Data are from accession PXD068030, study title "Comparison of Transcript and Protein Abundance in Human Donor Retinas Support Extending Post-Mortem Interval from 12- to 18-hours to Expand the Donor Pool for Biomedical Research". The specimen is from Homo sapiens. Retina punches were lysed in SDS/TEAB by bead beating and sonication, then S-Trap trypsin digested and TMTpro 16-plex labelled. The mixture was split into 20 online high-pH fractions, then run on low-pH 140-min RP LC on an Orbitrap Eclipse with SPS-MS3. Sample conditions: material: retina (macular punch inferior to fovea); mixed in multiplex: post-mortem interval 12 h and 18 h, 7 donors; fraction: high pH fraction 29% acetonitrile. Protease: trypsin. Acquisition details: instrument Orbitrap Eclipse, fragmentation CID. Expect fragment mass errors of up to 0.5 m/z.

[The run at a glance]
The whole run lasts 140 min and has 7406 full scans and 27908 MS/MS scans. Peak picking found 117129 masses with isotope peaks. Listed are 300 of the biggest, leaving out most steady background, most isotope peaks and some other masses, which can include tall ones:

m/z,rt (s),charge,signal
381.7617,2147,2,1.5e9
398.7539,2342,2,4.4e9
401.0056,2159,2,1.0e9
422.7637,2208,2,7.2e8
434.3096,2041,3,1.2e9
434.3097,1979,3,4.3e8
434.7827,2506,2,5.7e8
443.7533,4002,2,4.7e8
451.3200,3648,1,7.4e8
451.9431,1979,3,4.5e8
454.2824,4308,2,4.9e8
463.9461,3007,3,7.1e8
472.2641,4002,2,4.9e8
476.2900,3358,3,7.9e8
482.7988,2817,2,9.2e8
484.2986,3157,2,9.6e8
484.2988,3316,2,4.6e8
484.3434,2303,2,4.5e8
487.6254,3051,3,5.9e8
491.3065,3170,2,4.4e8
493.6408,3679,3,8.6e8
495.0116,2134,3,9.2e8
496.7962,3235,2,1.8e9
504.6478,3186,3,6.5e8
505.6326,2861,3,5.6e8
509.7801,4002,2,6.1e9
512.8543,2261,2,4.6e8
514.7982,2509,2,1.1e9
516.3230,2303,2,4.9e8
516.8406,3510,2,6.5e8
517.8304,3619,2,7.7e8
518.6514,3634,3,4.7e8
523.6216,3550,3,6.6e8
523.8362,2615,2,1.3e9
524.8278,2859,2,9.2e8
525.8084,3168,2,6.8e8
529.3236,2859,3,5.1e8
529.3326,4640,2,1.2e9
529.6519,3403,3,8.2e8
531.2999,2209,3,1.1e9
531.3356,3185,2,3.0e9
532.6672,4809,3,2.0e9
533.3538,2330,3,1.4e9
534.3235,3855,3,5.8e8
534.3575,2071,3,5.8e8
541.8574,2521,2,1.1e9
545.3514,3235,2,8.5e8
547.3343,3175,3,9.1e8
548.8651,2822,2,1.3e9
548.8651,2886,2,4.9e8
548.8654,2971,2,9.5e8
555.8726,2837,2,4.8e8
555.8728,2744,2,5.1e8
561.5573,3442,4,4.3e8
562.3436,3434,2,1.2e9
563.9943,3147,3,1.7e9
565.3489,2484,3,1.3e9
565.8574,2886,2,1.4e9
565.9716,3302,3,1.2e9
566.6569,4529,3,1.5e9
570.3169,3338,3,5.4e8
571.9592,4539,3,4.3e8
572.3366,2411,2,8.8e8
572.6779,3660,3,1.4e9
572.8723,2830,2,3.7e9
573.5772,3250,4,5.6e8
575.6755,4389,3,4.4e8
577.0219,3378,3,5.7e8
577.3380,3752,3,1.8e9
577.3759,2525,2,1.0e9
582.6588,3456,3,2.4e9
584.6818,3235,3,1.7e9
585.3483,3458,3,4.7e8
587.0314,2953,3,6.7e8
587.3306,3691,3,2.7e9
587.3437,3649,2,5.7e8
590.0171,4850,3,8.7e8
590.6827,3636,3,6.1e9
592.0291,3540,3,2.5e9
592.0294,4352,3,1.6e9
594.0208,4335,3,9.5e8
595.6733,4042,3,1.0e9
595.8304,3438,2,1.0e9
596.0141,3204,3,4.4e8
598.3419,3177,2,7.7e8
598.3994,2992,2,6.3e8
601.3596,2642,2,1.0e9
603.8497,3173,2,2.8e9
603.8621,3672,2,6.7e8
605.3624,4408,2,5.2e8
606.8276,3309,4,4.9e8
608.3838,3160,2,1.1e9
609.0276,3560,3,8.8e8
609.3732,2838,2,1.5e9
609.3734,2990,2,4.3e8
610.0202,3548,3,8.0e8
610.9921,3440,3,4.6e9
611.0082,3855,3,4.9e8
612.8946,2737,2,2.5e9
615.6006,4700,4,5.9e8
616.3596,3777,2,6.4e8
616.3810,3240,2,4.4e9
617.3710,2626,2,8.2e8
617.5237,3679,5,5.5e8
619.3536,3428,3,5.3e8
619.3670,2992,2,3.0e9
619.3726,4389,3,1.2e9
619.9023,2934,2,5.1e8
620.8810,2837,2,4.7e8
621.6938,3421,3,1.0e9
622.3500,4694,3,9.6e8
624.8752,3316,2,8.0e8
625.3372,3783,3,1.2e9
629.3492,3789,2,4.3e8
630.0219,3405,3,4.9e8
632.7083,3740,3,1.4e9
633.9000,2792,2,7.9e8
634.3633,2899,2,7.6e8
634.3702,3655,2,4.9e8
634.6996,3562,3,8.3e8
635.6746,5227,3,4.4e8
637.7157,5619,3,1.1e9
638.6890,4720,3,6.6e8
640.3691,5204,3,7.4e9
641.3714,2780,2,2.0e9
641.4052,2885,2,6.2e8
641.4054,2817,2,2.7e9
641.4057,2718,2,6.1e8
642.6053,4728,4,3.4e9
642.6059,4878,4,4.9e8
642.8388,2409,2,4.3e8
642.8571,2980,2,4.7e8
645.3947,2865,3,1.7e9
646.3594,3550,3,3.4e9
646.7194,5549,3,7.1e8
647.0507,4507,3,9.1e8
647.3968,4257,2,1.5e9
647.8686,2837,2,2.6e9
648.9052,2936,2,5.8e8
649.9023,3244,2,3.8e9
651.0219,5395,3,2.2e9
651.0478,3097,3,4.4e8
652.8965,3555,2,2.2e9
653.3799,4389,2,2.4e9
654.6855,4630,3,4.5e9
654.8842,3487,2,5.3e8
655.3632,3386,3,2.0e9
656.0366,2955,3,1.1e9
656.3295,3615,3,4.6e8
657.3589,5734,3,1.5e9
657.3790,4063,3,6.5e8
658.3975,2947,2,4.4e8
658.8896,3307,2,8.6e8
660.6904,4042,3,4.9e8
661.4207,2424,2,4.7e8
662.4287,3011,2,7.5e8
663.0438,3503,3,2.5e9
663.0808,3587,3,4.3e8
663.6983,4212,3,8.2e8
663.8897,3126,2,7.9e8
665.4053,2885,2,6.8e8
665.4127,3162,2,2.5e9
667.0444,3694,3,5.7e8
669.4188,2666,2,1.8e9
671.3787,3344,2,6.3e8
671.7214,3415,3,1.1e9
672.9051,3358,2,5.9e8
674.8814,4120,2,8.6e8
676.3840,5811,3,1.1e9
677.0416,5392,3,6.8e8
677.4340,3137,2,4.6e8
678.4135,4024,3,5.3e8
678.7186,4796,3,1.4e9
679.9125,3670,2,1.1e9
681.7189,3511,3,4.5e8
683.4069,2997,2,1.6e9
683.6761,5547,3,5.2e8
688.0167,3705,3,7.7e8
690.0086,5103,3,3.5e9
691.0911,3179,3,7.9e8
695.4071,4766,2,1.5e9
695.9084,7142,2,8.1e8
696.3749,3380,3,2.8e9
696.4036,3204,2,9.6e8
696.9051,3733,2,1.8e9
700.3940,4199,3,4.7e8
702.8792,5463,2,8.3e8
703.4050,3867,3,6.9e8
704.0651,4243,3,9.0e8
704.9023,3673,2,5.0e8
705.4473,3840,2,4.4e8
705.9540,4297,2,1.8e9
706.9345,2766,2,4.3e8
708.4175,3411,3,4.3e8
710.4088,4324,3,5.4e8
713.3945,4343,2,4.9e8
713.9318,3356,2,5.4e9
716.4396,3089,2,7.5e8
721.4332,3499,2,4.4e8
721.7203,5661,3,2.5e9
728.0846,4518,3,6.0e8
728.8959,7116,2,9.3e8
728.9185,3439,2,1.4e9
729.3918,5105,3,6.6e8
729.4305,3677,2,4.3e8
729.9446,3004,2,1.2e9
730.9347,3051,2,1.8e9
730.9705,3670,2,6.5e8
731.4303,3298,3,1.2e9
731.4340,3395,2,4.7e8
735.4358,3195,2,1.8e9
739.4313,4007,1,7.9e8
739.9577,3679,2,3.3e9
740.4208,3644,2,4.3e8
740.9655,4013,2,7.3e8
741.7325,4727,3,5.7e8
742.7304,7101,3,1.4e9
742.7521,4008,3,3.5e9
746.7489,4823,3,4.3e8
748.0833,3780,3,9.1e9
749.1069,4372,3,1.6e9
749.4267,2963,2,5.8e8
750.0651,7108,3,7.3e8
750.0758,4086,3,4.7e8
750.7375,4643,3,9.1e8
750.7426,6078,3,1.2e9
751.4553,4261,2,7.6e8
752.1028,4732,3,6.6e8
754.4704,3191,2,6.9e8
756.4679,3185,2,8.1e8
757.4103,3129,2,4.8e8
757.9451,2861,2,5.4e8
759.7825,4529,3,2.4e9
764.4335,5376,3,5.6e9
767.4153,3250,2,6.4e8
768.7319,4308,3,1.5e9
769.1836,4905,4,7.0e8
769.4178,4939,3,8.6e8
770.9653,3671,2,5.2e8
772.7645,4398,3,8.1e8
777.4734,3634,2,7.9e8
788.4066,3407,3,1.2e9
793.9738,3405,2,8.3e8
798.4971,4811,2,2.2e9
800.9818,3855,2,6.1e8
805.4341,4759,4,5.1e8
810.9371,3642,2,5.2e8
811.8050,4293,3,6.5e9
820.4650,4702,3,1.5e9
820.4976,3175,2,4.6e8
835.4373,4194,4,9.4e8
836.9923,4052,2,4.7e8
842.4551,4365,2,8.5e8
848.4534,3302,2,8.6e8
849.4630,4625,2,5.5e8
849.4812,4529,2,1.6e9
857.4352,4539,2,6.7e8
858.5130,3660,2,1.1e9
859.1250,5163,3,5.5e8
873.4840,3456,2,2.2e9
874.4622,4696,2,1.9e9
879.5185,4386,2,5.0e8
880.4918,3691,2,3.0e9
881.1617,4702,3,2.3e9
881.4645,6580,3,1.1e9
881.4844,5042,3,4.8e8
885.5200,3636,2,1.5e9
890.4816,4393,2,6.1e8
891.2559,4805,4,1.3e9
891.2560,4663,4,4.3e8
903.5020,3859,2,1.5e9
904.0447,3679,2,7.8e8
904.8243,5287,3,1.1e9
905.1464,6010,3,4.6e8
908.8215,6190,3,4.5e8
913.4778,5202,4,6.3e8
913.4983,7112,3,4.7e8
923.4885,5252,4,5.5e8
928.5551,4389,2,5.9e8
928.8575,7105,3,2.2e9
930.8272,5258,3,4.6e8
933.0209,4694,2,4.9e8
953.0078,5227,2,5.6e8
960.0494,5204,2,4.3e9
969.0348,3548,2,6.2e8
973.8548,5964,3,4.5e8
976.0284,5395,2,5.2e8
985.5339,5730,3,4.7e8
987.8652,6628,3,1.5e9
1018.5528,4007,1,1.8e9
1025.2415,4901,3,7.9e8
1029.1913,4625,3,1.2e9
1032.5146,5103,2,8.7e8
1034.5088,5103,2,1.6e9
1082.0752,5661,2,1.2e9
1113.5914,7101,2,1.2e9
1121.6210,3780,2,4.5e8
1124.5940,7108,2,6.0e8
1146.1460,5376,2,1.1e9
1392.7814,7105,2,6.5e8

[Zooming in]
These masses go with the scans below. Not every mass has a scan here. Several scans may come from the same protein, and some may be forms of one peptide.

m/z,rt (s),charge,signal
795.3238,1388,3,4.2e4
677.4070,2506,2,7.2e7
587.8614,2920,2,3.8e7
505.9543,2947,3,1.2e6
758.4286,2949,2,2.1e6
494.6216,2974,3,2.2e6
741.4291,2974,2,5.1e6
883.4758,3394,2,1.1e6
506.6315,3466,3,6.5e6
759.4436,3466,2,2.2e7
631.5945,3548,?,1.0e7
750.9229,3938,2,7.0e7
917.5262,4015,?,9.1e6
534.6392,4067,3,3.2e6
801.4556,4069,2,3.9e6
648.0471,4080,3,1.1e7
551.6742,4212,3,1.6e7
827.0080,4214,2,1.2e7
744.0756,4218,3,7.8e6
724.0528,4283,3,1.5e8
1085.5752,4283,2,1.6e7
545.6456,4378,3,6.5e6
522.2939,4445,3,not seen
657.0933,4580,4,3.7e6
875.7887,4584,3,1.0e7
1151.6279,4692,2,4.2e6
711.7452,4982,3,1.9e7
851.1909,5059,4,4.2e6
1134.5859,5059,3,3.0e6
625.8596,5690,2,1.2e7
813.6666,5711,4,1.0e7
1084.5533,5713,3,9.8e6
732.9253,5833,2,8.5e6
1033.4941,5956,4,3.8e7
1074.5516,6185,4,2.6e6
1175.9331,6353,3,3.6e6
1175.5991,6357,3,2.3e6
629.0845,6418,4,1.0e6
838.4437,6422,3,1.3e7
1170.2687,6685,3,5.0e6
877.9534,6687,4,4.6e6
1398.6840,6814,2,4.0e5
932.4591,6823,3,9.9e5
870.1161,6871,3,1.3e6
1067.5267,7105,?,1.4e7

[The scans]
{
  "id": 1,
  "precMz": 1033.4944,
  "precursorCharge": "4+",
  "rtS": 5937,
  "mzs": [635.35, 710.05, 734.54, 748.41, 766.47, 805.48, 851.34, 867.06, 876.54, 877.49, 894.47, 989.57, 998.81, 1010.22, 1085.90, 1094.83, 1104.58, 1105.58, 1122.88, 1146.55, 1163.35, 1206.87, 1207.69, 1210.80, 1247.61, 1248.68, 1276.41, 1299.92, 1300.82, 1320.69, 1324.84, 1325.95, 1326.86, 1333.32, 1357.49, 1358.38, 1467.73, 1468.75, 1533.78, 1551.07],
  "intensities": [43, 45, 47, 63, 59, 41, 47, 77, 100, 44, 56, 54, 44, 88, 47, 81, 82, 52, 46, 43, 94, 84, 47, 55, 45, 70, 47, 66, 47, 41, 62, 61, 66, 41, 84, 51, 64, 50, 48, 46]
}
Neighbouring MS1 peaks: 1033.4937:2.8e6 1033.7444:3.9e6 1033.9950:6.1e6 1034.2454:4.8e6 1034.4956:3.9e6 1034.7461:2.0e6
Assignment: [TMTpro]-EGSGIGAIDSNLDWSHNFTNMLGYTDHQFTELTR
Conf.: 0.99
Ions assigned:
766.47	y6
894.47	y7
1146.55	y9
1247.61	y10
1467.73	y12
734.54	y12++
1094.83	y18++
1163.35	y19++
1206.87	y20++
1299.92	y21++
867.06	y21+++
1357.49	y22++
635.35	b4
748.41	b5
805.48	b6
876.54	b7
989.57	b8
1104.58	b9
1533.78	b13
1210.80	b20++
1276.41	b21++
1551.07	b26++
877.49	b7 iso1
1105.58	b9 iso1
1468.75	y12 iso1

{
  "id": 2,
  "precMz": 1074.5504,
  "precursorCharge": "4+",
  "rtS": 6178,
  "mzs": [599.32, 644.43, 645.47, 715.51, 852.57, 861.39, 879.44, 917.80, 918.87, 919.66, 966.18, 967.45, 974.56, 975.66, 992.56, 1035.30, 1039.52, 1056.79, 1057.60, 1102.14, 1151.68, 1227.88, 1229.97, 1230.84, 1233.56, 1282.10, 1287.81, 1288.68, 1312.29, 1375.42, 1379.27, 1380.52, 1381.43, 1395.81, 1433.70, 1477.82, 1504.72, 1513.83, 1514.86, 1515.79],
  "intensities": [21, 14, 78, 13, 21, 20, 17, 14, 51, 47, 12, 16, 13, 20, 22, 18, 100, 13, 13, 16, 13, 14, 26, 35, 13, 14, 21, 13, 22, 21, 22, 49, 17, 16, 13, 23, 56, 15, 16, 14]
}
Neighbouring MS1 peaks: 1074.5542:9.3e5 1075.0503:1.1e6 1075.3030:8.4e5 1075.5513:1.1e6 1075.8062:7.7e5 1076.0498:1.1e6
Assignment: [TMTpro]-ENMEAISPLK[TMTpro]N[Deamidated]GMVEDWDSFQAILDHTYK[TMTpro]
Conf.: 0.85
Ions assigned:
715.51	y3
852.57	y4
967.45	y5
1229.97	y18++
1287.81	y19++
1102.14	y23+++
879.44	b5
992.56	b6
645.47	b9++
918.87	b11++
974.56	b6-H2O
861.39	b5-H2O or b10++

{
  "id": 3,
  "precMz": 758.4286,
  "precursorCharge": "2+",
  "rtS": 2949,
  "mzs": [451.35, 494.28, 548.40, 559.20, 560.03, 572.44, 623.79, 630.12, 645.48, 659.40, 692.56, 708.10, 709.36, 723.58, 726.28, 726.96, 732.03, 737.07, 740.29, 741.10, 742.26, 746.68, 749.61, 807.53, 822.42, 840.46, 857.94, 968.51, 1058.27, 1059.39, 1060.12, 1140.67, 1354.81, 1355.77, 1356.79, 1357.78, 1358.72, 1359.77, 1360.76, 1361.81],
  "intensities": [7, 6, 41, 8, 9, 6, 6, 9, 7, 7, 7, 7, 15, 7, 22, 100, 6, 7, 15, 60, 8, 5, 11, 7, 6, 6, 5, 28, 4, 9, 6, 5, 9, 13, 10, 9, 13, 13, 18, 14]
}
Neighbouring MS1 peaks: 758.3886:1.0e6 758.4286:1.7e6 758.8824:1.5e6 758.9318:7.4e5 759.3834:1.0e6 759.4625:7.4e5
Assignment: [TMTpro]-AGFEMQPK[TMTpro]
Conf.: 0.99
Ions assigned:
451.35	y1
548.40	y2
807.53	y4
1140.67	y7
709.36	b4
840.46	b5
968.51	b6
659.40	y3-NH3
822.42	b5-H2O
749.61	precursor-H2O++

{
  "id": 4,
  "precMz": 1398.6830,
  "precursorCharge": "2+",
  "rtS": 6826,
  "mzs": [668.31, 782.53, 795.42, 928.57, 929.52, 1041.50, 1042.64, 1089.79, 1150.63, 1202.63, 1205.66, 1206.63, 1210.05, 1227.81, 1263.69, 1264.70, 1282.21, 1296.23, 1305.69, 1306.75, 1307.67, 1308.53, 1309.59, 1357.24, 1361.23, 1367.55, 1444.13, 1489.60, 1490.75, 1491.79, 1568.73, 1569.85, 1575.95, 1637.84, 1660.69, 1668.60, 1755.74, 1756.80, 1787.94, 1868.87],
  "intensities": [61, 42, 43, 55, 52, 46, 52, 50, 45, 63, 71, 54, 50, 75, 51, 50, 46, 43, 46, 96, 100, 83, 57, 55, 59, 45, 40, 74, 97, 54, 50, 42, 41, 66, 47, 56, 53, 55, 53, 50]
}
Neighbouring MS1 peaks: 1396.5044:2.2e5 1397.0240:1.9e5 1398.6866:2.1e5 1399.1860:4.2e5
Assignment: [TMTpro]-FSEIFLGEFDTPEAIWSSEMR picked at isotope +1
Conf.: 0.90
Ions assigned:
795.42	y6
1205.66	y10
1306.75	y11
1568.73	y13
668.31	b3
928.57	b5
1041.50	b6
1227.81	b8
1206.63	y10 iso1
1569.85	y13 iso1

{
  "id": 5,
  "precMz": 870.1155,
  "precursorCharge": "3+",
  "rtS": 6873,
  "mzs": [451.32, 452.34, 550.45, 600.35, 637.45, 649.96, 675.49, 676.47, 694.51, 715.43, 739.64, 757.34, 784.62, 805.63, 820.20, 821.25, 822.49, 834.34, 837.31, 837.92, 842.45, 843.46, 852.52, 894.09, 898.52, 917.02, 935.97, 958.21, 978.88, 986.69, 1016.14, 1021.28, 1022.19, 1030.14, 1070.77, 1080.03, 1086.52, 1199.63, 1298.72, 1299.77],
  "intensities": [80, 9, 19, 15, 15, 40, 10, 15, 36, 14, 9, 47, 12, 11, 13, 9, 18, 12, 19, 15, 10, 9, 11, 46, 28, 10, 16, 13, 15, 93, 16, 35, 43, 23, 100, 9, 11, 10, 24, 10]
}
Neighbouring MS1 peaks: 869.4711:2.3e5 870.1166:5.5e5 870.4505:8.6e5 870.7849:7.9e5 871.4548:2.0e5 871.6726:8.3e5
Assignment: [TMTpro]-VFDC[Carbamidomethyl]MELVMDELQGSVK[TMTpro]
Conf.: 0.99
Ions assigned:
451.32	y1
550.45	y2
637.45	y3
694.51	y4
822.49	y5
1086.52	b6
1199.63	b7
600.35	b7++
1298.72	b8
649.96	b8++
715.43	b9++
837.31	b11++
894.09	b12++
958.21	b13++
986.69	b14++
676.47	y4-H2O
1021.28	b15-H2O++
1070.77	b16-H2O++
452.34	y1 iso1
1299.77	b8 iso1

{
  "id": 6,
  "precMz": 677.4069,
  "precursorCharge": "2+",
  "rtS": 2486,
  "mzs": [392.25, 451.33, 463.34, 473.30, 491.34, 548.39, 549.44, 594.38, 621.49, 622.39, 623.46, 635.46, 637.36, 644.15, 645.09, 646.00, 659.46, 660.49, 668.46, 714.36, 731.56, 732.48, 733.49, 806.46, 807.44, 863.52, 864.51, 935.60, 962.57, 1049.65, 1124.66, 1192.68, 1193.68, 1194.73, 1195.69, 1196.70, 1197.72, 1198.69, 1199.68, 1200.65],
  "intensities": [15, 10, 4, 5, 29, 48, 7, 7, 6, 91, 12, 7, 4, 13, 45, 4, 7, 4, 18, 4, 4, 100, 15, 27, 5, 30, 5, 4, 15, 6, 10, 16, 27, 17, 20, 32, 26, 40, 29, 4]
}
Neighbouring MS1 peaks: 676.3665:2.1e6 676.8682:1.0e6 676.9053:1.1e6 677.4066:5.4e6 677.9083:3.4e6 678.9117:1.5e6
Assignment: [TMTpro]-SVSMPPK[TMTpro]
Conf.: 0.60
Runners-up: [TMTpro]-VSPMSPK[TMTpro] (confidence 0.10)
Different peptides fit this precursor.
Ions assigned (first sequence):
451.33	y1
548.39	y2
863.52	y5
962.57	y6
392.25	b1
491.34	b2
806.46	b5
473.30	b2-H2O
463.34	a2
668.46	precursor-H2O++
549.44	y2 iso1
807.44	b5 iso1
864.51	y5 iso1

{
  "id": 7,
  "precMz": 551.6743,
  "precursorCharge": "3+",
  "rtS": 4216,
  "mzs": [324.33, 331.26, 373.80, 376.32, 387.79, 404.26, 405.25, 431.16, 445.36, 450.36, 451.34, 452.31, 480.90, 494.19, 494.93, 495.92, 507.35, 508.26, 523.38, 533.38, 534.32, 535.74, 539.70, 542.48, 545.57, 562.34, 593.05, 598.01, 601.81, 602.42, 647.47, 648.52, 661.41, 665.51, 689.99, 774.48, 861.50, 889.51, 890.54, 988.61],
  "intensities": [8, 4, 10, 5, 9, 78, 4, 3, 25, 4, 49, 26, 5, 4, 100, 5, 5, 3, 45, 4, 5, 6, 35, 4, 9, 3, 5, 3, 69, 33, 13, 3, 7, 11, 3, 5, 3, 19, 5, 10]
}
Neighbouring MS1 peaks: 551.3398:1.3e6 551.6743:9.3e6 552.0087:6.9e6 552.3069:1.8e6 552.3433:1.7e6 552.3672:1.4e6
Assignment: [TMTpro]-EQVLDVLTK[TMTpro]
Conf.: 0.99
Ions assigned:
451.34	y1
665.51	y3
562.34	b2
661.41	b3
774.48	b4
387.79	b4++
889.51	b5
445.36	b5++
988.61	b6
494.93	b6++
601.81	b8++
647.47	y3-H2O
373.80	y4-H2O++
542.48	b7-H2O++
593.05	b8-H2O++
890.54	b5 iso1

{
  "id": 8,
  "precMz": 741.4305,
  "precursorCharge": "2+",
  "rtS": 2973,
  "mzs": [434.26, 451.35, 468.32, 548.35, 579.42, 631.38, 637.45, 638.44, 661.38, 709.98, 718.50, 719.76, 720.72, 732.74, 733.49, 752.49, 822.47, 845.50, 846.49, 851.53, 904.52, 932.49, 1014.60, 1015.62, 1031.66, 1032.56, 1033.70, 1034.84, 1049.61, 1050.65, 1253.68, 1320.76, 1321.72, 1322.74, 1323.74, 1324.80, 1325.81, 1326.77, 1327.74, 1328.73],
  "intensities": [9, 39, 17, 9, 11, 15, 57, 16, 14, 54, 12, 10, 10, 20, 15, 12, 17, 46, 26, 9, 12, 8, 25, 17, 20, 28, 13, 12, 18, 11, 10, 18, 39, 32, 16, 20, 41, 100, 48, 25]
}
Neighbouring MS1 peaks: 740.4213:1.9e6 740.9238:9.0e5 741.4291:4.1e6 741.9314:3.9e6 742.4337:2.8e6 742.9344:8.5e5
Assignment: [TMTpro]-YYVDSVK[TMTpro]
Conf.: 0.99
Ions assigned:
451.35	y1
637.45	y3
752.49	y4
851.53	y5
1014.60	y6
468.32	b1
631.38	b2
845.50	b4
932.49	b5
1031.66	b6
434.26	y1-NH3
904.52	a5
732.74	precursor-H2O++
638.44	y3 iso1
846.49	b4 iso1
1015.62	y6 iso1

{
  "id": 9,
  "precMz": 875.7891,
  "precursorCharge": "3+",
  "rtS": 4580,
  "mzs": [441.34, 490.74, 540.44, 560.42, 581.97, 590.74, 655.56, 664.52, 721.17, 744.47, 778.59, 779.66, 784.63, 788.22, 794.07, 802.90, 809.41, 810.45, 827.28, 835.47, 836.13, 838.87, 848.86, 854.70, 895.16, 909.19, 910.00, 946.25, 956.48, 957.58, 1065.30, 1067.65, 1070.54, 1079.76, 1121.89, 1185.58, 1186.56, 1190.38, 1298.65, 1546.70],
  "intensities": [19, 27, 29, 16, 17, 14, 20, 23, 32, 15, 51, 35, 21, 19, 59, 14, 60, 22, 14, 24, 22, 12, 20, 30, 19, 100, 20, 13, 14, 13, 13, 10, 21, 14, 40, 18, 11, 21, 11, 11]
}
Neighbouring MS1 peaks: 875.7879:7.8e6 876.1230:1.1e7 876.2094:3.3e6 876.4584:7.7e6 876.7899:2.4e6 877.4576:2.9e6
Assignment: [TMTpro]-AALPSHVVTM[Oxidation]LDNFPTNLHPM
Conf.: 0.99
Ions assigned:
809.41	y7
956.48	y8
1070.54	y9
1185.58	y10
1298.65	y11
1546.70	y13
560.42	b3
744.47	b5
441.34	b6++
490.74	b7++
1079.76	b8
540.44	b8++
590.74	b9++
664.52	b10++
721.17	b11++
778.59	b12++
835.47	b13++
909.19	b14++
1065.30	b17++
1121.89	b18++
1190.38	b19++
794.07	b19+++
655.56	b10-H2O++
810.45	y7 iso1
1186.56	y10 iso1

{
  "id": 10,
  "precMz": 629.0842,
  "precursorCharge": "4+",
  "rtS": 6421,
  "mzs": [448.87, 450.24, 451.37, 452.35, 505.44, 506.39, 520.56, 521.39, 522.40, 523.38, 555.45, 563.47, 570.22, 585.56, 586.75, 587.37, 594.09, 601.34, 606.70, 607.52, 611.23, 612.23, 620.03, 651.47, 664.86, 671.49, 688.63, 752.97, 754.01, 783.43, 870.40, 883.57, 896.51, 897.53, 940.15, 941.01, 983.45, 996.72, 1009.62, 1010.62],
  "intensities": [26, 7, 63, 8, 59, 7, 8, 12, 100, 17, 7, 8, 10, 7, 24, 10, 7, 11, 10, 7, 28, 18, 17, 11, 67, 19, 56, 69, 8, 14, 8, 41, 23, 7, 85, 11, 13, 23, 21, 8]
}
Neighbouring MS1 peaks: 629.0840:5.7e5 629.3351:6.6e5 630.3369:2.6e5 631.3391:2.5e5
Assignment: [TMTpro]-YWELIYEDSM[Oxidation]DLIAK[TMTpro]
Conf.: 0.99
Ions assigned:
451.37	y1
522.40	y2
1010.62	y6
671.49	y9++
752.97	y10++
783.43	b3
896.51	b4
1009.62	b5
651.47	b7++
883.57	b11++
940.15	b12++
996.72	b13++
505.44	b5++ or y2-NH3
452.35	y1 iso1
523.38	y2 iso1
897.53	b4 iso1

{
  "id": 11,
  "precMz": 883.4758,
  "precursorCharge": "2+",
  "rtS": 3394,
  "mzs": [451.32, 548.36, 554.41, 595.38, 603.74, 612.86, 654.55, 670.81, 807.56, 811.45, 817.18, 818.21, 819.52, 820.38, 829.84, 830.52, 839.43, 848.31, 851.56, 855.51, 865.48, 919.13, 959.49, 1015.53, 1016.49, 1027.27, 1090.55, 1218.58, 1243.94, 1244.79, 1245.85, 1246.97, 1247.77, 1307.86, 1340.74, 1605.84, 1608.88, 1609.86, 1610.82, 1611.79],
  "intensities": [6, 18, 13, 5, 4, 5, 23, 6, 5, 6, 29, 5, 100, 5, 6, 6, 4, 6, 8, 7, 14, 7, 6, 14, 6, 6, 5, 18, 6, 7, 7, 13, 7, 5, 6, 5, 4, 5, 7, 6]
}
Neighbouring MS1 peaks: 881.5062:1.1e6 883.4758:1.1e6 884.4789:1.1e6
Compared with scan 3, the neutral mass is about 250.09 Da heavier. Shared peaks include that scan's y1, y2 and y4. Shifted by that mass: scan 3's b4 to 959.49 (b6 here), b5 to 1090.55 (b7 here), b6 to 1218.58 (b8 here).
Assignment: [TMTpro]-SYAGFEMQPK[TMTpro]
Conf.: 0.85
Ions assigned:
451.32	y1
548.36	y2
807.56	y4
830.52	b5
959.49	b6
1090.55	b7
1218.58	b8

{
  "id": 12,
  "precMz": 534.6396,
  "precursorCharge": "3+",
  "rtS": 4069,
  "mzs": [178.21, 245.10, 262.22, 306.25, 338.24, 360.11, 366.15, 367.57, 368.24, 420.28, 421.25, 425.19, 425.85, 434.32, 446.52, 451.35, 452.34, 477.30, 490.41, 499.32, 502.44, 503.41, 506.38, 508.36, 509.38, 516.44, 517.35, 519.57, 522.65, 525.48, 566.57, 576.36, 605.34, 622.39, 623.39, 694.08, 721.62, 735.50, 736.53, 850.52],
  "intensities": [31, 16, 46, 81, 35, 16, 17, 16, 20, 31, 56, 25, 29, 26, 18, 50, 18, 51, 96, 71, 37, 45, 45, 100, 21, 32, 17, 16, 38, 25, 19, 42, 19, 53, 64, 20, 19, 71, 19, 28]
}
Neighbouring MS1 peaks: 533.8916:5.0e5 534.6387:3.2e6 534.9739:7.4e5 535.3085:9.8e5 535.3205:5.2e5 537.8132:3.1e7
Assignment: [TMTpro]-FGLLDEDGK[TMTpro]
Conf.: 0.99
Ions assigned:
451.35	y1
508.36	y2
623.39	y3
622.39	b3
735.50	b4
850.52	b5
490.41	b6++
605.34	y3-H2O
434.32	y5++ or y1-NH3
736.53	b4 iso1

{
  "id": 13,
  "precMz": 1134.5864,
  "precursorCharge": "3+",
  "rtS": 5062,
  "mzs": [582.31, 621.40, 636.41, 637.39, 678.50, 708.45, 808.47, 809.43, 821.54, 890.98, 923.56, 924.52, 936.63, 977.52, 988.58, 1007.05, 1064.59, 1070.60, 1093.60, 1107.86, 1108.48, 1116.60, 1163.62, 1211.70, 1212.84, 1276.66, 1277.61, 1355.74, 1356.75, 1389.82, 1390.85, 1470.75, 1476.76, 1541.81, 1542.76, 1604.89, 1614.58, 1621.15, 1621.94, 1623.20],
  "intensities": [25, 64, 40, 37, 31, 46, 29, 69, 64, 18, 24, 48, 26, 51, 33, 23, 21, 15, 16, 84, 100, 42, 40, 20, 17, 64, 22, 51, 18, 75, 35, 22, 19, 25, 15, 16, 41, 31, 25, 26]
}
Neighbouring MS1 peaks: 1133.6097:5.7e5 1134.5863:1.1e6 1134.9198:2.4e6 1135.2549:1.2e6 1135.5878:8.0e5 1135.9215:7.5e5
Assignment: [TMTpro]-LQETSNWLLSQQQADGSFQDLSPVIHR
Conf.: 0.99
Ions assigned:
621.40	y5
708.45	y6
821.54	y7
936.63	y8
1064.59	y9
1211.70	y10
1355.74	y12
678.50	y12++
1470.75	y13
1541.81	y14
1007.05	y18++
809.43	y21+++
977.52	b6
1163.62	b7
582.31	b7++
1276.66	b8
1389.82	b9
1476.76	b10
1604.89	b11
1614.58	b26++
1212.84	y10 iso1
1277.61	b8 iso1
1356.75	y12 iso1
1390.85	b9 iso1
1542.76	y14 iso1

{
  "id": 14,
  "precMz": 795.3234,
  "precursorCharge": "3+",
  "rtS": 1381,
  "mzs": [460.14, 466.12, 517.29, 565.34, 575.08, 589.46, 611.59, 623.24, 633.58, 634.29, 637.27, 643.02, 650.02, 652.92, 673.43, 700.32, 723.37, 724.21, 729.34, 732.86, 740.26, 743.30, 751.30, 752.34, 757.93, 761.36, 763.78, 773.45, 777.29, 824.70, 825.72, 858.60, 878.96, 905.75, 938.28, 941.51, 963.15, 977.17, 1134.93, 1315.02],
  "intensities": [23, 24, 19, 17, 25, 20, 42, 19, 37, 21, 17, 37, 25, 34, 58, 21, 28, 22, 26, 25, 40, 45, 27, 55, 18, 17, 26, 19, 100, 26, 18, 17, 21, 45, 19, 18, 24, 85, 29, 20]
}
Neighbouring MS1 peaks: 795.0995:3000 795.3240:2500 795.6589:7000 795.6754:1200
Assignment: no reliable match

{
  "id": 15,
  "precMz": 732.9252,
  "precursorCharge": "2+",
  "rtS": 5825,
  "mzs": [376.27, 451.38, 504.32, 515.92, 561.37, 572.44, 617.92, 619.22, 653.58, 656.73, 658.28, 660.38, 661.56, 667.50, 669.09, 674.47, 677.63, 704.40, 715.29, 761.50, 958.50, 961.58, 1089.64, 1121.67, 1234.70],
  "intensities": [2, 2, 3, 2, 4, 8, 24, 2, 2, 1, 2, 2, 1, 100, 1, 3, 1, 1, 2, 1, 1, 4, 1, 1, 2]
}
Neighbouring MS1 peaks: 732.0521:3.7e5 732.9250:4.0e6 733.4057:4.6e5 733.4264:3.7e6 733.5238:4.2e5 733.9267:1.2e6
Assignment: [TMTpro]-AGAGLSSLC[Carbamidomethyl]LVL
Conf.: 0.90
Ions assigned:
376.27	b1
561.37	b4
674.47	b5
761.50	b6
1121.67	b9
1234.70	b10
617.92	b10++

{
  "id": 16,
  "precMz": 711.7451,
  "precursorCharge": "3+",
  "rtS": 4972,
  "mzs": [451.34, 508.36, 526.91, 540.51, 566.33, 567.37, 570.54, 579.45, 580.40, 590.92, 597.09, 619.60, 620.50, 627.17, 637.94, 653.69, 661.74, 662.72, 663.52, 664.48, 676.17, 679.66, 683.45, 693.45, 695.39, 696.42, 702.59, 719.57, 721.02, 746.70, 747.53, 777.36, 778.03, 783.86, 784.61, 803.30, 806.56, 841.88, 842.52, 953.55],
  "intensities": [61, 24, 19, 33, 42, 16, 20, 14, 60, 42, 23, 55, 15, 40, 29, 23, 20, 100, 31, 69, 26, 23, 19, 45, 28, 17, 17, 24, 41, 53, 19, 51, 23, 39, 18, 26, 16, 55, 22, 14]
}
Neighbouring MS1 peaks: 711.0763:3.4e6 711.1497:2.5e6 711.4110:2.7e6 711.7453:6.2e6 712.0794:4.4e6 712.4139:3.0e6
Assignment: [TMTpro]-N[Deamidated]GHPEIVQFLLEK[TMTpro]
Conf.: 0.95
Ions assigned:
451.34	y1
580.40	y2
693.45	y3
806.56	y4
526.91	b7++
664.48	b9++
721.02	b10++
777.36	b11++
841.88	b12++
683.45	a4
590.92	y7++ or b8++
953.55	y5 or b6

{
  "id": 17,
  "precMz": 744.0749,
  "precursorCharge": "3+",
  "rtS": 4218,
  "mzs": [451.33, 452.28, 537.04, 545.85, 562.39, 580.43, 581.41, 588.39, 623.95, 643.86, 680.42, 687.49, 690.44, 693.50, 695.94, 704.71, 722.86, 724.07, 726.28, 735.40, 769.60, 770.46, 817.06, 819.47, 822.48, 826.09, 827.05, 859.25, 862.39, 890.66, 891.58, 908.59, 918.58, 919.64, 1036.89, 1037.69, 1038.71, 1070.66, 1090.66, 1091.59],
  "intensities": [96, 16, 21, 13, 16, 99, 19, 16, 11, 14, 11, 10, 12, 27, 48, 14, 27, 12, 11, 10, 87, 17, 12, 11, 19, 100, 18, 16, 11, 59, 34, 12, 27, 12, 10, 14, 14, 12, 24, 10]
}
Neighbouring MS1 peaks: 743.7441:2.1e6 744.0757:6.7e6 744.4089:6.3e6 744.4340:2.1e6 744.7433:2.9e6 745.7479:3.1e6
Assignment: [TMTpro]-AIAC[Carbamidomethyl]VVTAC[Carbamidomethyl]SAELEK[TMTpro]
Conf.: 0.99
Ions assigned:
451.33	y1
580.43	y2
693.50	y3
822.48	y4
819.47	b5
918.58	b6
1090.66	b8
545.85	b8++
769.60	b12++
826.09	b13++
890.66	b14++
537.04	b8-H2O++
695.94	b11-H2O++
817.06	b13-H2O++
452.28	y1 iso1
581.41	y2 iso1
919.64	b6 iso1
1091.59	b8 iso1

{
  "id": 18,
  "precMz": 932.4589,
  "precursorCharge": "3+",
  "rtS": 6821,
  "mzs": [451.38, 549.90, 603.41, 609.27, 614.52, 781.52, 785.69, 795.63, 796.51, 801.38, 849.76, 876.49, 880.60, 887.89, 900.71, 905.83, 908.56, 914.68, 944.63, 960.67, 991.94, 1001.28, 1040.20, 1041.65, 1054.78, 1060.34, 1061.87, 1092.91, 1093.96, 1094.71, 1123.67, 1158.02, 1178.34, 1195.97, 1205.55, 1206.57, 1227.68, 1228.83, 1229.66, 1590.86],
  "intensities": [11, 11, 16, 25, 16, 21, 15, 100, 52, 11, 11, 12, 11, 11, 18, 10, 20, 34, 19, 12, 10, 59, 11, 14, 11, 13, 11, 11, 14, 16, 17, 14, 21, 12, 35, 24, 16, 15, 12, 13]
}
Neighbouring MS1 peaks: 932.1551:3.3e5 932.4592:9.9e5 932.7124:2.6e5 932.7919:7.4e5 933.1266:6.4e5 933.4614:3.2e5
Assignment: [TMTpro]-FSEIFLGEFDTPEAIWSSEMR
Conf.: 0.90
Ions assigned:
609.27	y5
908.56	y7
1205.55	y10
603.41	y10++
849.76	y14++
781.52	b4
1041.65	b6
549.90	b7++
1227.68	b8
614.52	b8++
1590.86	b11
944.63	b14++
1001.28	b15++
1093.96	b16++
795.63	b11++ or y6
1206.57	y10 iso1
1228.83	b8 iso1

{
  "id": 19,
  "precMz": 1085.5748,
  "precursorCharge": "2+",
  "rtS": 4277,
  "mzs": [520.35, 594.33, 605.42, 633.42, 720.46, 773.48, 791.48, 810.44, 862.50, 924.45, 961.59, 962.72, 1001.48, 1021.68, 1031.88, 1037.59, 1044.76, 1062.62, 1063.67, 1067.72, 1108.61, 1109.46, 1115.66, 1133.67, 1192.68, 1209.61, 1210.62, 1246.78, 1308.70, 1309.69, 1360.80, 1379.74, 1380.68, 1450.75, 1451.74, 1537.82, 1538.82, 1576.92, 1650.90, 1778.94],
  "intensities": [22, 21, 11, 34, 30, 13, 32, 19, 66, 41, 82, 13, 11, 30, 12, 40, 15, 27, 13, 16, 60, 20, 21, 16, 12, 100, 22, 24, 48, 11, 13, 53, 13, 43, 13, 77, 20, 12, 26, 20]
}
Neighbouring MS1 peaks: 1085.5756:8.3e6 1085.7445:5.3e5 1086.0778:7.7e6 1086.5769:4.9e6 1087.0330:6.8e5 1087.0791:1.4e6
Assignment: [TMTpro]-SQLSAAVTALNSESNFAR
Conf.: 0.99
Ions assigned:
594.33	y5
810.44	y7
924.45	y8
1037.59	y9
1108.61	y10
1209.61	y11
1308.70	y12
1379.74	y13
1450.75	y14
1537.82	y15
1650.90	y16
1778.94	y17
520.35	b2
633.42	b3
720.46	b4
791.48	b5
862.50	b6
961.59	b7
1062.62	b8
1133.67	b9
1246.78	b10
1360.80	b11
1576.92	b13
1192.68	y11-NH3
773.48	b5-H2O
1044.76	b8-H2O
1115.66	b9-H2O
605.42	a3
962.72	b7 iso1
1063.67	b8 iso1
1109.46	y10 iso1
1210.62	y11 iso1
1309.69	y12 iso1
1380.68	y13 iso1
1451.74	y14 iso1
1538.82	y15 iso1

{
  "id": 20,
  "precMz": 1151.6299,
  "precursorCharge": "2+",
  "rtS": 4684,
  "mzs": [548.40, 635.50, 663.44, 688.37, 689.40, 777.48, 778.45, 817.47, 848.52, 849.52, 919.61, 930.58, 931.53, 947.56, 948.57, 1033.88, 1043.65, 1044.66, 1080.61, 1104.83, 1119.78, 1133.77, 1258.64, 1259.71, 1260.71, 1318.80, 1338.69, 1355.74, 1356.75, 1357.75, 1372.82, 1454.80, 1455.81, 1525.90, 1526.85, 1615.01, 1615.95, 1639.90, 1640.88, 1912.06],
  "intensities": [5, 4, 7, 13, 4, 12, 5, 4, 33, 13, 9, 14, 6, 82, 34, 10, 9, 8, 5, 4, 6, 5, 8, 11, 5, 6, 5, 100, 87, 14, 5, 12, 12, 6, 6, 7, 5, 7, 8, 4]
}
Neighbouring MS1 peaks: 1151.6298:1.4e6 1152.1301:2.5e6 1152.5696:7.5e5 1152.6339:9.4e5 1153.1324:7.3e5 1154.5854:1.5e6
Assignment: [TMTpro]-STGLNAVPSQILEGQWAAR
Conf.: 0.99
Ions assigned:
688.37	y6
817.47	y7
1043.65	y9
1258.64	y11
1355.74	y12
1454.80	y13
1525.90	y14
1639.90	y15
663.44	b4
777.48	b5
848.52	b6
947.56	b7
1044.66	b8
1259.71	b10
1372.82	b11
1615.01	b13
1338.69	y12-NH3
635.50	a4
919.61	a7
930.58	b7-NH3 or y8
689.40	y6 iso1
778.45	b5 iso1
849.52	b6 iso1
948.57	b7 iso1
1260.71	b10 iso1
1356.75	y12 iso1
1455.81	y13 iso1
1526.85	y14 iso1
1615.95	b13 iso1
1640.88	y15 iso1

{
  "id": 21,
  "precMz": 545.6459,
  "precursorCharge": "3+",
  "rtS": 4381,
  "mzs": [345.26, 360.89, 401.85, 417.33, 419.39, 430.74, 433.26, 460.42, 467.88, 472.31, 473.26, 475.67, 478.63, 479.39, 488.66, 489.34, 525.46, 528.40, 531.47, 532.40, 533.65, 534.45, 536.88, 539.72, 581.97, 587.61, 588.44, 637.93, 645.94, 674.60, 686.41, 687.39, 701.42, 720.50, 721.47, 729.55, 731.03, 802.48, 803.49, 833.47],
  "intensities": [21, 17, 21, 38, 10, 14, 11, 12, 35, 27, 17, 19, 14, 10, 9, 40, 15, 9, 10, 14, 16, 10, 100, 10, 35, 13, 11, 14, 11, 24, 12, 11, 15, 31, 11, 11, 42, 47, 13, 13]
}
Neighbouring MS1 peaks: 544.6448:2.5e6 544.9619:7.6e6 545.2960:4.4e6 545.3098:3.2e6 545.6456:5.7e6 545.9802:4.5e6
Assignment: [TMTpro]-LNMGITDLQGLR
Conf.: 0.99
Ions assigned:
345.26	y3
701.42	y6
802.48	y7
401.85	y7++
532.40	b2
720.50	b4
833.47	b5
467.88	b6++
525.46	b7++
581.97	b8++
645.94	b9++
674.60	b10++
731.03	b11++
539.72	precursor-H2O+++
721.47	b4 iso1
803.49	y7 iso1

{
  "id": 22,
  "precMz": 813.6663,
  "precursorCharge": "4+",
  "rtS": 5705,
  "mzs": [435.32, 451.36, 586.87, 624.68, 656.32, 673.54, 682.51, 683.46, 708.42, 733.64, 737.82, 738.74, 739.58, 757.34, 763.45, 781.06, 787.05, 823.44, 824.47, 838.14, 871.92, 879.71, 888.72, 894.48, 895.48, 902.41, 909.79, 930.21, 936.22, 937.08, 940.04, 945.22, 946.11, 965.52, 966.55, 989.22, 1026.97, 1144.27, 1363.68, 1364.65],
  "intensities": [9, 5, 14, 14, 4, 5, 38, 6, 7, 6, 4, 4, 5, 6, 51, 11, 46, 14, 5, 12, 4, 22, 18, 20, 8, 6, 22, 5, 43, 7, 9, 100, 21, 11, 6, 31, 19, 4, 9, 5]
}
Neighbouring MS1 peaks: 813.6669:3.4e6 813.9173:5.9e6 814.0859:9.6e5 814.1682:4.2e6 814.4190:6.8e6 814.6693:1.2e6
Assignment: [TMTpro]-AMAVLTDHPYASLTLPDDAAADC[Carbamidomethyl]LFLR
Conf.: 0.90
Ions assigned:
435.32	y3
708.42	y5
823.44	y6
894.48	y7
965.52	y8
1363.68	y12
682.51	y12++
737.82	b11++
838.14	b13++
888.72	b14++
945.22	b15++
1144.27	b19++
879.71	b14-H2O++
936.22	b15-H2O++
824.47	y6 iso1
895.48	y7 iso1
966.55	y8 iso1
1364.65	y12 iso1

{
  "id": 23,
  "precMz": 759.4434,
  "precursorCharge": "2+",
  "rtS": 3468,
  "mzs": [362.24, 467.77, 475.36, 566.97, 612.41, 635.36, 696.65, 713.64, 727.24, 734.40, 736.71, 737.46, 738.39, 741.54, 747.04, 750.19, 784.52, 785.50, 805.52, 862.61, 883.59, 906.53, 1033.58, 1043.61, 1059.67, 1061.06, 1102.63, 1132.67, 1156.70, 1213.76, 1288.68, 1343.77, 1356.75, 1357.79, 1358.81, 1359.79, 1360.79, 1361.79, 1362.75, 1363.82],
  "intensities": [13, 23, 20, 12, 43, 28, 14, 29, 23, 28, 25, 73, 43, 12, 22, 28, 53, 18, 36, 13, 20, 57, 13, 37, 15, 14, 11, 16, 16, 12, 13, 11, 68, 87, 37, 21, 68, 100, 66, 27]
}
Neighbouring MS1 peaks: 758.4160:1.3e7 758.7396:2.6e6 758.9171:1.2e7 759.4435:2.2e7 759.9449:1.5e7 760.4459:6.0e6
Assignment: [TMTpro]-GLC[Carbamidomethyl]VATPVQLR
Conf.: 0.99
Ions assigned:
612.41	y5
713.64	y6
784.52	y7
883.59	y8
1043.61	y9
1156.70	y10
362.24	b1
475.36	b2
635.36	b3
734.40	b4
805.52	b5
906.53	b6
1102.63	b8
1343.77	b10
1213.76	b9-NH3
785.50	y7 iso1

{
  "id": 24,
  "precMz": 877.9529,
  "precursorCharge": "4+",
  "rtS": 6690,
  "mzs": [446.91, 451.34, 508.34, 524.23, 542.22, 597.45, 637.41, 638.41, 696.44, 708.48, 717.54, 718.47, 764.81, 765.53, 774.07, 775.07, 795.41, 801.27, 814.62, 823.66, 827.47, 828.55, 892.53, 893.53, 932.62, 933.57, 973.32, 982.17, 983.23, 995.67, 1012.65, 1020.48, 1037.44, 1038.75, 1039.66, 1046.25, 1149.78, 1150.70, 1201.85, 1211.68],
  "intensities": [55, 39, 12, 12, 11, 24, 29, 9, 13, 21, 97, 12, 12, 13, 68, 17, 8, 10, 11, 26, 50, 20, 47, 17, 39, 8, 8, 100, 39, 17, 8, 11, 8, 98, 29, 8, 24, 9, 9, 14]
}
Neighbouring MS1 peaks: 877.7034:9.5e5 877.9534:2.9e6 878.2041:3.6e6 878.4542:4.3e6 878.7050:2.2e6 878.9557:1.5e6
Assignment: [TMTpro]-EVYMPSSIFQDDFVIPDISEPGTWK[TMTpro]
Conf.: 0.90
Ions assigned:
451.34	y1
637.41	y2
795.41	y4
892.53	y5
446.91	y5++
717.54	y10++
774.07	y11++
823.66	y12++
1149.78	y17++
696.44	b3
827.47	b4
1211.68	b8
932.62	b13++
982.17	b14++
1038.75	b15++
814.62	y12-H2O++
638.41	y2 iso1
828.55	b4 iso1
893.53	y5 iso1

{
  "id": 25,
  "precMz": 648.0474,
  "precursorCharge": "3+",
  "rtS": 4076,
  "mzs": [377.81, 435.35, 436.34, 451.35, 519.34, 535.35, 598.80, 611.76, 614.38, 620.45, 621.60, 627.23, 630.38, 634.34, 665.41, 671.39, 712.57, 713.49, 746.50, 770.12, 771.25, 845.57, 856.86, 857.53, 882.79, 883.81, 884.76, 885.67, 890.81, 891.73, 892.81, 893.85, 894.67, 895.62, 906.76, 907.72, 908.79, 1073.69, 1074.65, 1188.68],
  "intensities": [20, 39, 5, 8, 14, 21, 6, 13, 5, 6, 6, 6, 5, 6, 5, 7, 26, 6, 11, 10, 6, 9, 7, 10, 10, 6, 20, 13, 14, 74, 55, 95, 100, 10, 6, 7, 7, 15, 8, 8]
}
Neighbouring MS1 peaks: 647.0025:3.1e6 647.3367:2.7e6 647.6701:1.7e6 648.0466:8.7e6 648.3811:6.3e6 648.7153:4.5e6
Assignment: [TMTpro]-VDNLVLDDFK[TMTpro]R
Conf.: 0.99
Ions assigned:
377.81	y3++
435.35	y4++
598.80	y7++
712.57	y9++
770.12	y10++
519.34	b2
746.50	b4
845.57	b5
1073.69	b7
1188.68	b8
884.76	b10++
1074.65	b7 iso1

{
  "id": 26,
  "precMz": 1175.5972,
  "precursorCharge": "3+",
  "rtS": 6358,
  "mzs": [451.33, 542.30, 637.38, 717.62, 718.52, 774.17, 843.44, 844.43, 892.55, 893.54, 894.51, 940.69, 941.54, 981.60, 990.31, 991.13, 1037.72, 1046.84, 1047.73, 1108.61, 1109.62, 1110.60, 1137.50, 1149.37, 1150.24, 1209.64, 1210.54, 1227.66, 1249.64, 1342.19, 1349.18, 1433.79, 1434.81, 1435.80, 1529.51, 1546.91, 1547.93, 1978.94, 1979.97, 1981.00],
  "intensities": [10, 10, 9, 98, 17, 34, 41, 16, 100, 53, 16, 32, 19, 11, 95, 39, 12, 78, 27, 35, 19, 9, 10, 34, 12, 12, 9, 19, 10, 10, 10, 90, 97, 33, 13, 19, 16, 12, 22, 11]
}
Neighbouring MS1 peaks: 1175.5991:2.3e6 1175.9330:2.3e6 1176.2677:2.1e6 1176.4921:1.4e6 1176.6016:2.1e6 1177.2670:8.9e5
Relative to scan 24, the neutral mass is about 15.99 Da heavier. Recurring here: that scan's y1, y2, y5, y10++, y11++ and y17++. Shifted by that mass, divided by the ion's charge: scan 24's b4 to 843.44, b8 to 1227.66, b13++ to 940.69, b14++ to 990.31, b15++ to 1046.84.
Assignment: [TMTpro]-EVYM[Oxidation]PSSIFQDDFVIPDISEPGTWK[TMTpro]
Conf.: 0.90
Ions assigned:
451.33	y1
637.38	y2
892.55	y5
1108.61	y7
1433.79	y10
717.62	y10++
1546.91	y11
774.17	y11++
1149.37	y17++
1249.64	y19++
843.44	b4
1227.66	b8
940.69	b13++
1978.94	b14
990.31	b14++
1046.84	b15++
1037.72	b15-H2O++
844.43	b4 iso1
893.54	y5 iso1
1109.62	y7 iso1
1434.81	y10 iso1
1547.93	y11 iso1

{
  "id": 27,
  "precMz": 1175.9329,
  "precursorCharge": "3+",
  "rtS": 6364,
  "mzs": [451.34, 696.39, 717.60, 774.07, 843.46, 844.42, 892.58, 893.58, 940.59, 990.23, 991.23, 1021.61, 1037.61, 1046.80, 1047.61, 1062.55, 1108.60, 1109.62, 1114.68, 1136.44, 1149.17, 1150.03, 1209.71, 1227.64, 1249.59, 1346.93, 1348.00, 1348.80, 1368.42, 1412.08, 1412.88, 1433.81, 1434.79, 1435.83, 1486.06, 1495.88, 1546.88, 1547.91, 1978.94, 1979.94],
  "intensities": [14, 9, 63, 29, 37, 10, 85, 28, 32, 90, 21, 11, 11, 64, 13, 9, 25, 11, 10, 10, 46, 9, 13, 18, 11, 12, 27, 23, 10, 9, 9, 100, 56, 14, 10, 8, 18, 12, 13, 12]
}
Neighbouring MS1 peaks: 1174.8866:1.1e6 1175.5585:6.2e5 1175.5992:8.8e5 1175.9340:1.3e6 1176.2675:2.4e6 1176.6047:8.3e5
Assignment: [TMTpro]-EVYM[Oxidation]PSSIFQDDFVIPDISEPGTWK[TMTpro] picked at isotope +1
Conf.: 0.98
Ions assigned:
451.34	y1
892.58	y5
1021.61	y6
1108.60	y7
1433.81	y10
717.60	y10++
1546.88	y11
774.07	y11++
1149.17	y17++
1249.59	y19++
696.39	b3
843.46	b4
1114.68	b7
1227.64	b8
1978.94	b14
990.23	b14++
1046.80	b15++
1037.61	b15-H2O++
940.59	b13++ or b5
844.42	b4 iso1
893.58	y5 iso1
1109.62	y7 iso1
1434.79	y10 iso1
1547.91	y11 iso1
1979.94	b14 iso1

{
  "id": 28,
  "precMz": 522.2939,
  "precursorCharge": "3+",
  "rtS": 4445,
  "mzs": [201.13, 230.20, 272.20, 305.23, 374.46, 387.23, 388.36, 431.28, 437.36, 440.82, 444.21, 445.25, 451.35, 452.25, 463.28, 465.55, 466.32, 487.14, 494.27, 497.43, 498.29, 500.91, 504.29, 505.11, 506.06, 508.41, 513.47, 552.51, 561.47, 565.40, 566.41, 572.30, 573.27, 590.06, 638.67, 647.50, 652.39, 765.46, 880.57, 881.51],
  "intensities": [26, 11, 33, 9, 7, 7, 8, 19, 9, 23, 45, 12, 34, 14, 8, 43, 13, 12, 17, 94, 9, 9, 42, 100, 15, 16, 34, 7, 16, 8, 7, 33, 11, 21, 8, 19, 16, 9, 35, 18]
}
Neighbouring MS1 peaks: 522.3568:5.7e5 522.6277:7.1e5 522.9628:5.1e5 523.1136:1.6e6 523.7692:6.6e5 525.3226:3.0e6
Assignment: [TMTpro]-FLSLDLQGDPR
Conf.: 0.99
Ions assigned:
272.20	y2
387.23	y3
444.21	y4
572.30	y5
500.91	y9++
565.40	b2
652.39	b3
765.46	b4
880.57	b5
440.82	b5++
497.43	b6++
561.47	b7++
590.06	b8++
647.50	b9++
552.51	b7-H2O++
445.25	y4 iso1
573.27	y5 iso1
881.51	b5 iso1

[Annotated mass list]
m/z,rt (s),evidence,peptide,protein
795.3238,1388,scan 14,no label,-
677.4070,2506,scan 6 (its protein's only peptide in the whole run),[TMTpro]-SVSMPPK[TMTpro] (uncertain),"CPVL, if the peptide is right (rests on one peptide)"
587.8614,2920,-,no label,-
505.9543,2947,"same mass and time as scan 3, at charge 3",[TMTpro]-AGFEMQPK[TMTpro],CCT7
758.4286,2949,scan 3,[TMTpro]-AGFEMQPK[TMTpro],CCT7
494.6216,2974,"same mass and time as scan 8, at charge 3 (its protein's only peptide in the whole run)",[TMTpro]-YYVDSVK[TMTpro],IGHV3-7 (rests on one peptide)
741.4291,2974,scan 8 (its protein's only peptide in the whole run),[TMTpro]-YYVDSVK[TMTpro],IGHV3-7 (rests on one peptide)
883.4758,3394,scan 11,[TMTpro]-SYAGFEMQPK[TMTpro],CCT7
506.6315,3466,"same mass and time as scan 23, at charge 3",[TMTpro]-GLC[Carbamidomethyl]VATPVQLR,C4B (or a close relative)
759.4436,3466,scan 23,[TMTpro]-GLC[Carbamidomethyl]VATPVQLR,C4B (or a close relative)
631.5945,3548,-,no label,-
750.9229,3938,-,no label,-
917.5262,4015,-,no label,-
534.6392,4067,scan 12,[TMTpro]-FGLLDEDGK[TMTpro],C4B (or a close relative)
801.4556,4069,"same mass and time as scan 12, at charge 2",[TMTpro]-FGLLDEDGK[TMTpro],C4B (or a close relative)
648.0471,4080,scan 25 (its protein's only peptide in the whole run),[TMTpro]-VDNLVLDDFK[TMTpro]R,CASZ1 (rests on one peptide)
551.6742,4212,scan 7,[TMTpro]-EQVLDVLTK[TMTpro],NUDT12
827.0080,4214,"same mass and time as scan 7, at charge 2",[TMTpro]-EQVLDVLTK[TMTpro],NUDT12
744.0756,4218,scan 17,[TMTpro]-AIAC[Carbamidomethyl]VVTAC[Carbamidomethyl]SAELEK[TMTpro],ECPAS
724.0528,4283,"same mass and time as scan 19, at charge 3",[TMTpro]-SQLSAAVTALNSESNFAR,CS
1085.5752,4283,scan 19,[TMTpro]-SQLSAAVTALNSESNFAR,CS
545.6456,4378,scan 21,[TMTpro]-LNMGITDLQGLR,C4B (or a close relative)
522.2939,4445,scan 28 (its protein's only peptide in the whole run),[TMTpro]-FLSLDLQGDPR,CES1 (rests on one peptide)
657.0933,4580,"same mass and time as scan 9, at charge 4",[TMTpro]-AALPSHVVTM[Oxidation]LDNFPTNLHPM,CS
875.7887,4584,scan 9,[TMTpro]-AALPSHVVTM[Oxidation]LDNFPTNLHPM,CS
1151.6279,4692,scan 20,[TMTpro]-STGLNAVPSQILEGQWAAR,ITGAV
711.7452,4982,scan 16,[TMTpro]-N[Deamidated]GHPEIVQFLLEK[TMTpro],NUDT12
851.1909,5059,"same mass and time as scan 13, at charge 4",[TMTpro]-LQETSNWLLSQQQADGSFQDLSPVIHR,C4B
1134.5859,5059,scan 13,[TMTpro]-LQETSNWLLSQQQADGSFQDLSPVIHR,C4B
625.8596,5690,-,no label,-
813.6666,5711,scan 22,[TMTpro]-AMAVLTDHPYASLTLPDDAAADC[Carbamidomethyl]LFLR,DDAH2
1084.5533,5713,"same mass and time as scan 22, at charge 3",[TMTpro]-AMAVLTDHPYASLTLPDDAAADC[Carbamidomethyl]LFLR,DDAH2
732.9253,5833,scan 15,[TMTpro]-AGAGLSSLC[Carbamidomethyl]LVL,DDAH2
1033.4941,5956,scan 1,[TMTpro]-EGSGIGAIDSNLDWSHNFTNMLGYTDHQFTELTR,CS
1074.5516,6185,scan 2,[TMTpro]-ENMEAISPLK[TMTpro]N[Deamidated]GMVEDWDSFQAILDHTYK[TMTpro],ACTL6A
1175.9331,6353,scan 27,[TMTpro]-EVYM[Oxidation]PSSIFQDDFVIPDISEPGTWK[TMTpro] picked at isotope +1,C4B (or a close relative)
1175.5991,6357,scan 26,[TMTpro]-EVYM[Oxidation]PSSIFQDDFVIPDISEPGTWK[TMTpro],C4B (or a close relative)
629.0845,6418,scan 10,[TMTpro]-YWELIYEDSM[Oxidation]DLIAK[TMTpro],CS
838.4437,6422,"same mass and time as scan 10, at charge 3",[TMTpro]-YWELIYEDSM[Oxidation]DLIAK[TMTpro],CS
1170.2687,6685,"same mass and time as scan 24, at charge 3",[TMTpro]-EVYMPSSIFQDDFVIPDISEPGTWK[TMTpro],C4B (or a close relative)
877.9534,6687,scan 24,[TMTpro]-EVYMPSSIFQDDFVIPDISEPGTWK[TMTpro],C4B (or a close relative)
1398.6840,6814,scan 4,[TMTpro]-FSEIFLGEFDTPEAIWSSEMR picked at isotope +1,DNAJC13
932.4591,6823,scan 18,[TMTpro]-FSEIFLGEFDTPEAIWSSEMR,DNAJC13
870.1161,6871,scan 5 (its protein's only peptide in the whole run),[TMTpro]-VFDC[Carbamidomethyl]MELVMDELQGSVK[TMTpro],DSN1 (rests on one peptide)
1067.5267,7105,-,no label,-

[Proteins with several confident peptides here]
- Scans 1, 9, 10 and 19: 4 peptides of Citrate synthase, mitochondrial (CS, O75390). These scans cover residues 145-183, 194-208 and 223-256 of its 466 residues.
- Scans 3 and 11: 2 peptides of T-complex protein 1 subunit eta (CCT7, Q99832). These scans cover residues 221-230 of its 543 residues.
- Scans 7 and 16: 2 peptides of NAD-capped RNA hydrolase NUDT12 (NUDT12, Q9BQG2). These scans cover residues 56-68 and 425-433 of its 462 residues.
- Scans 12, 13, 21, 23, 24, 26 and 27: 5 peptides of Complement C4-B (C4B, P0C0L5). These scans cover residues 190-214, 284-292, 326-337, 818-828 and 1100-1126 of its 1744 residues. 4 of the peptides could also come from a close relative.
- Scans 15 and 22: 2 peptides of Putative hydrolase DDAH2 (DDAH2, O95865). These scans cover residues 198-224 and 268-279 of its 285 residues.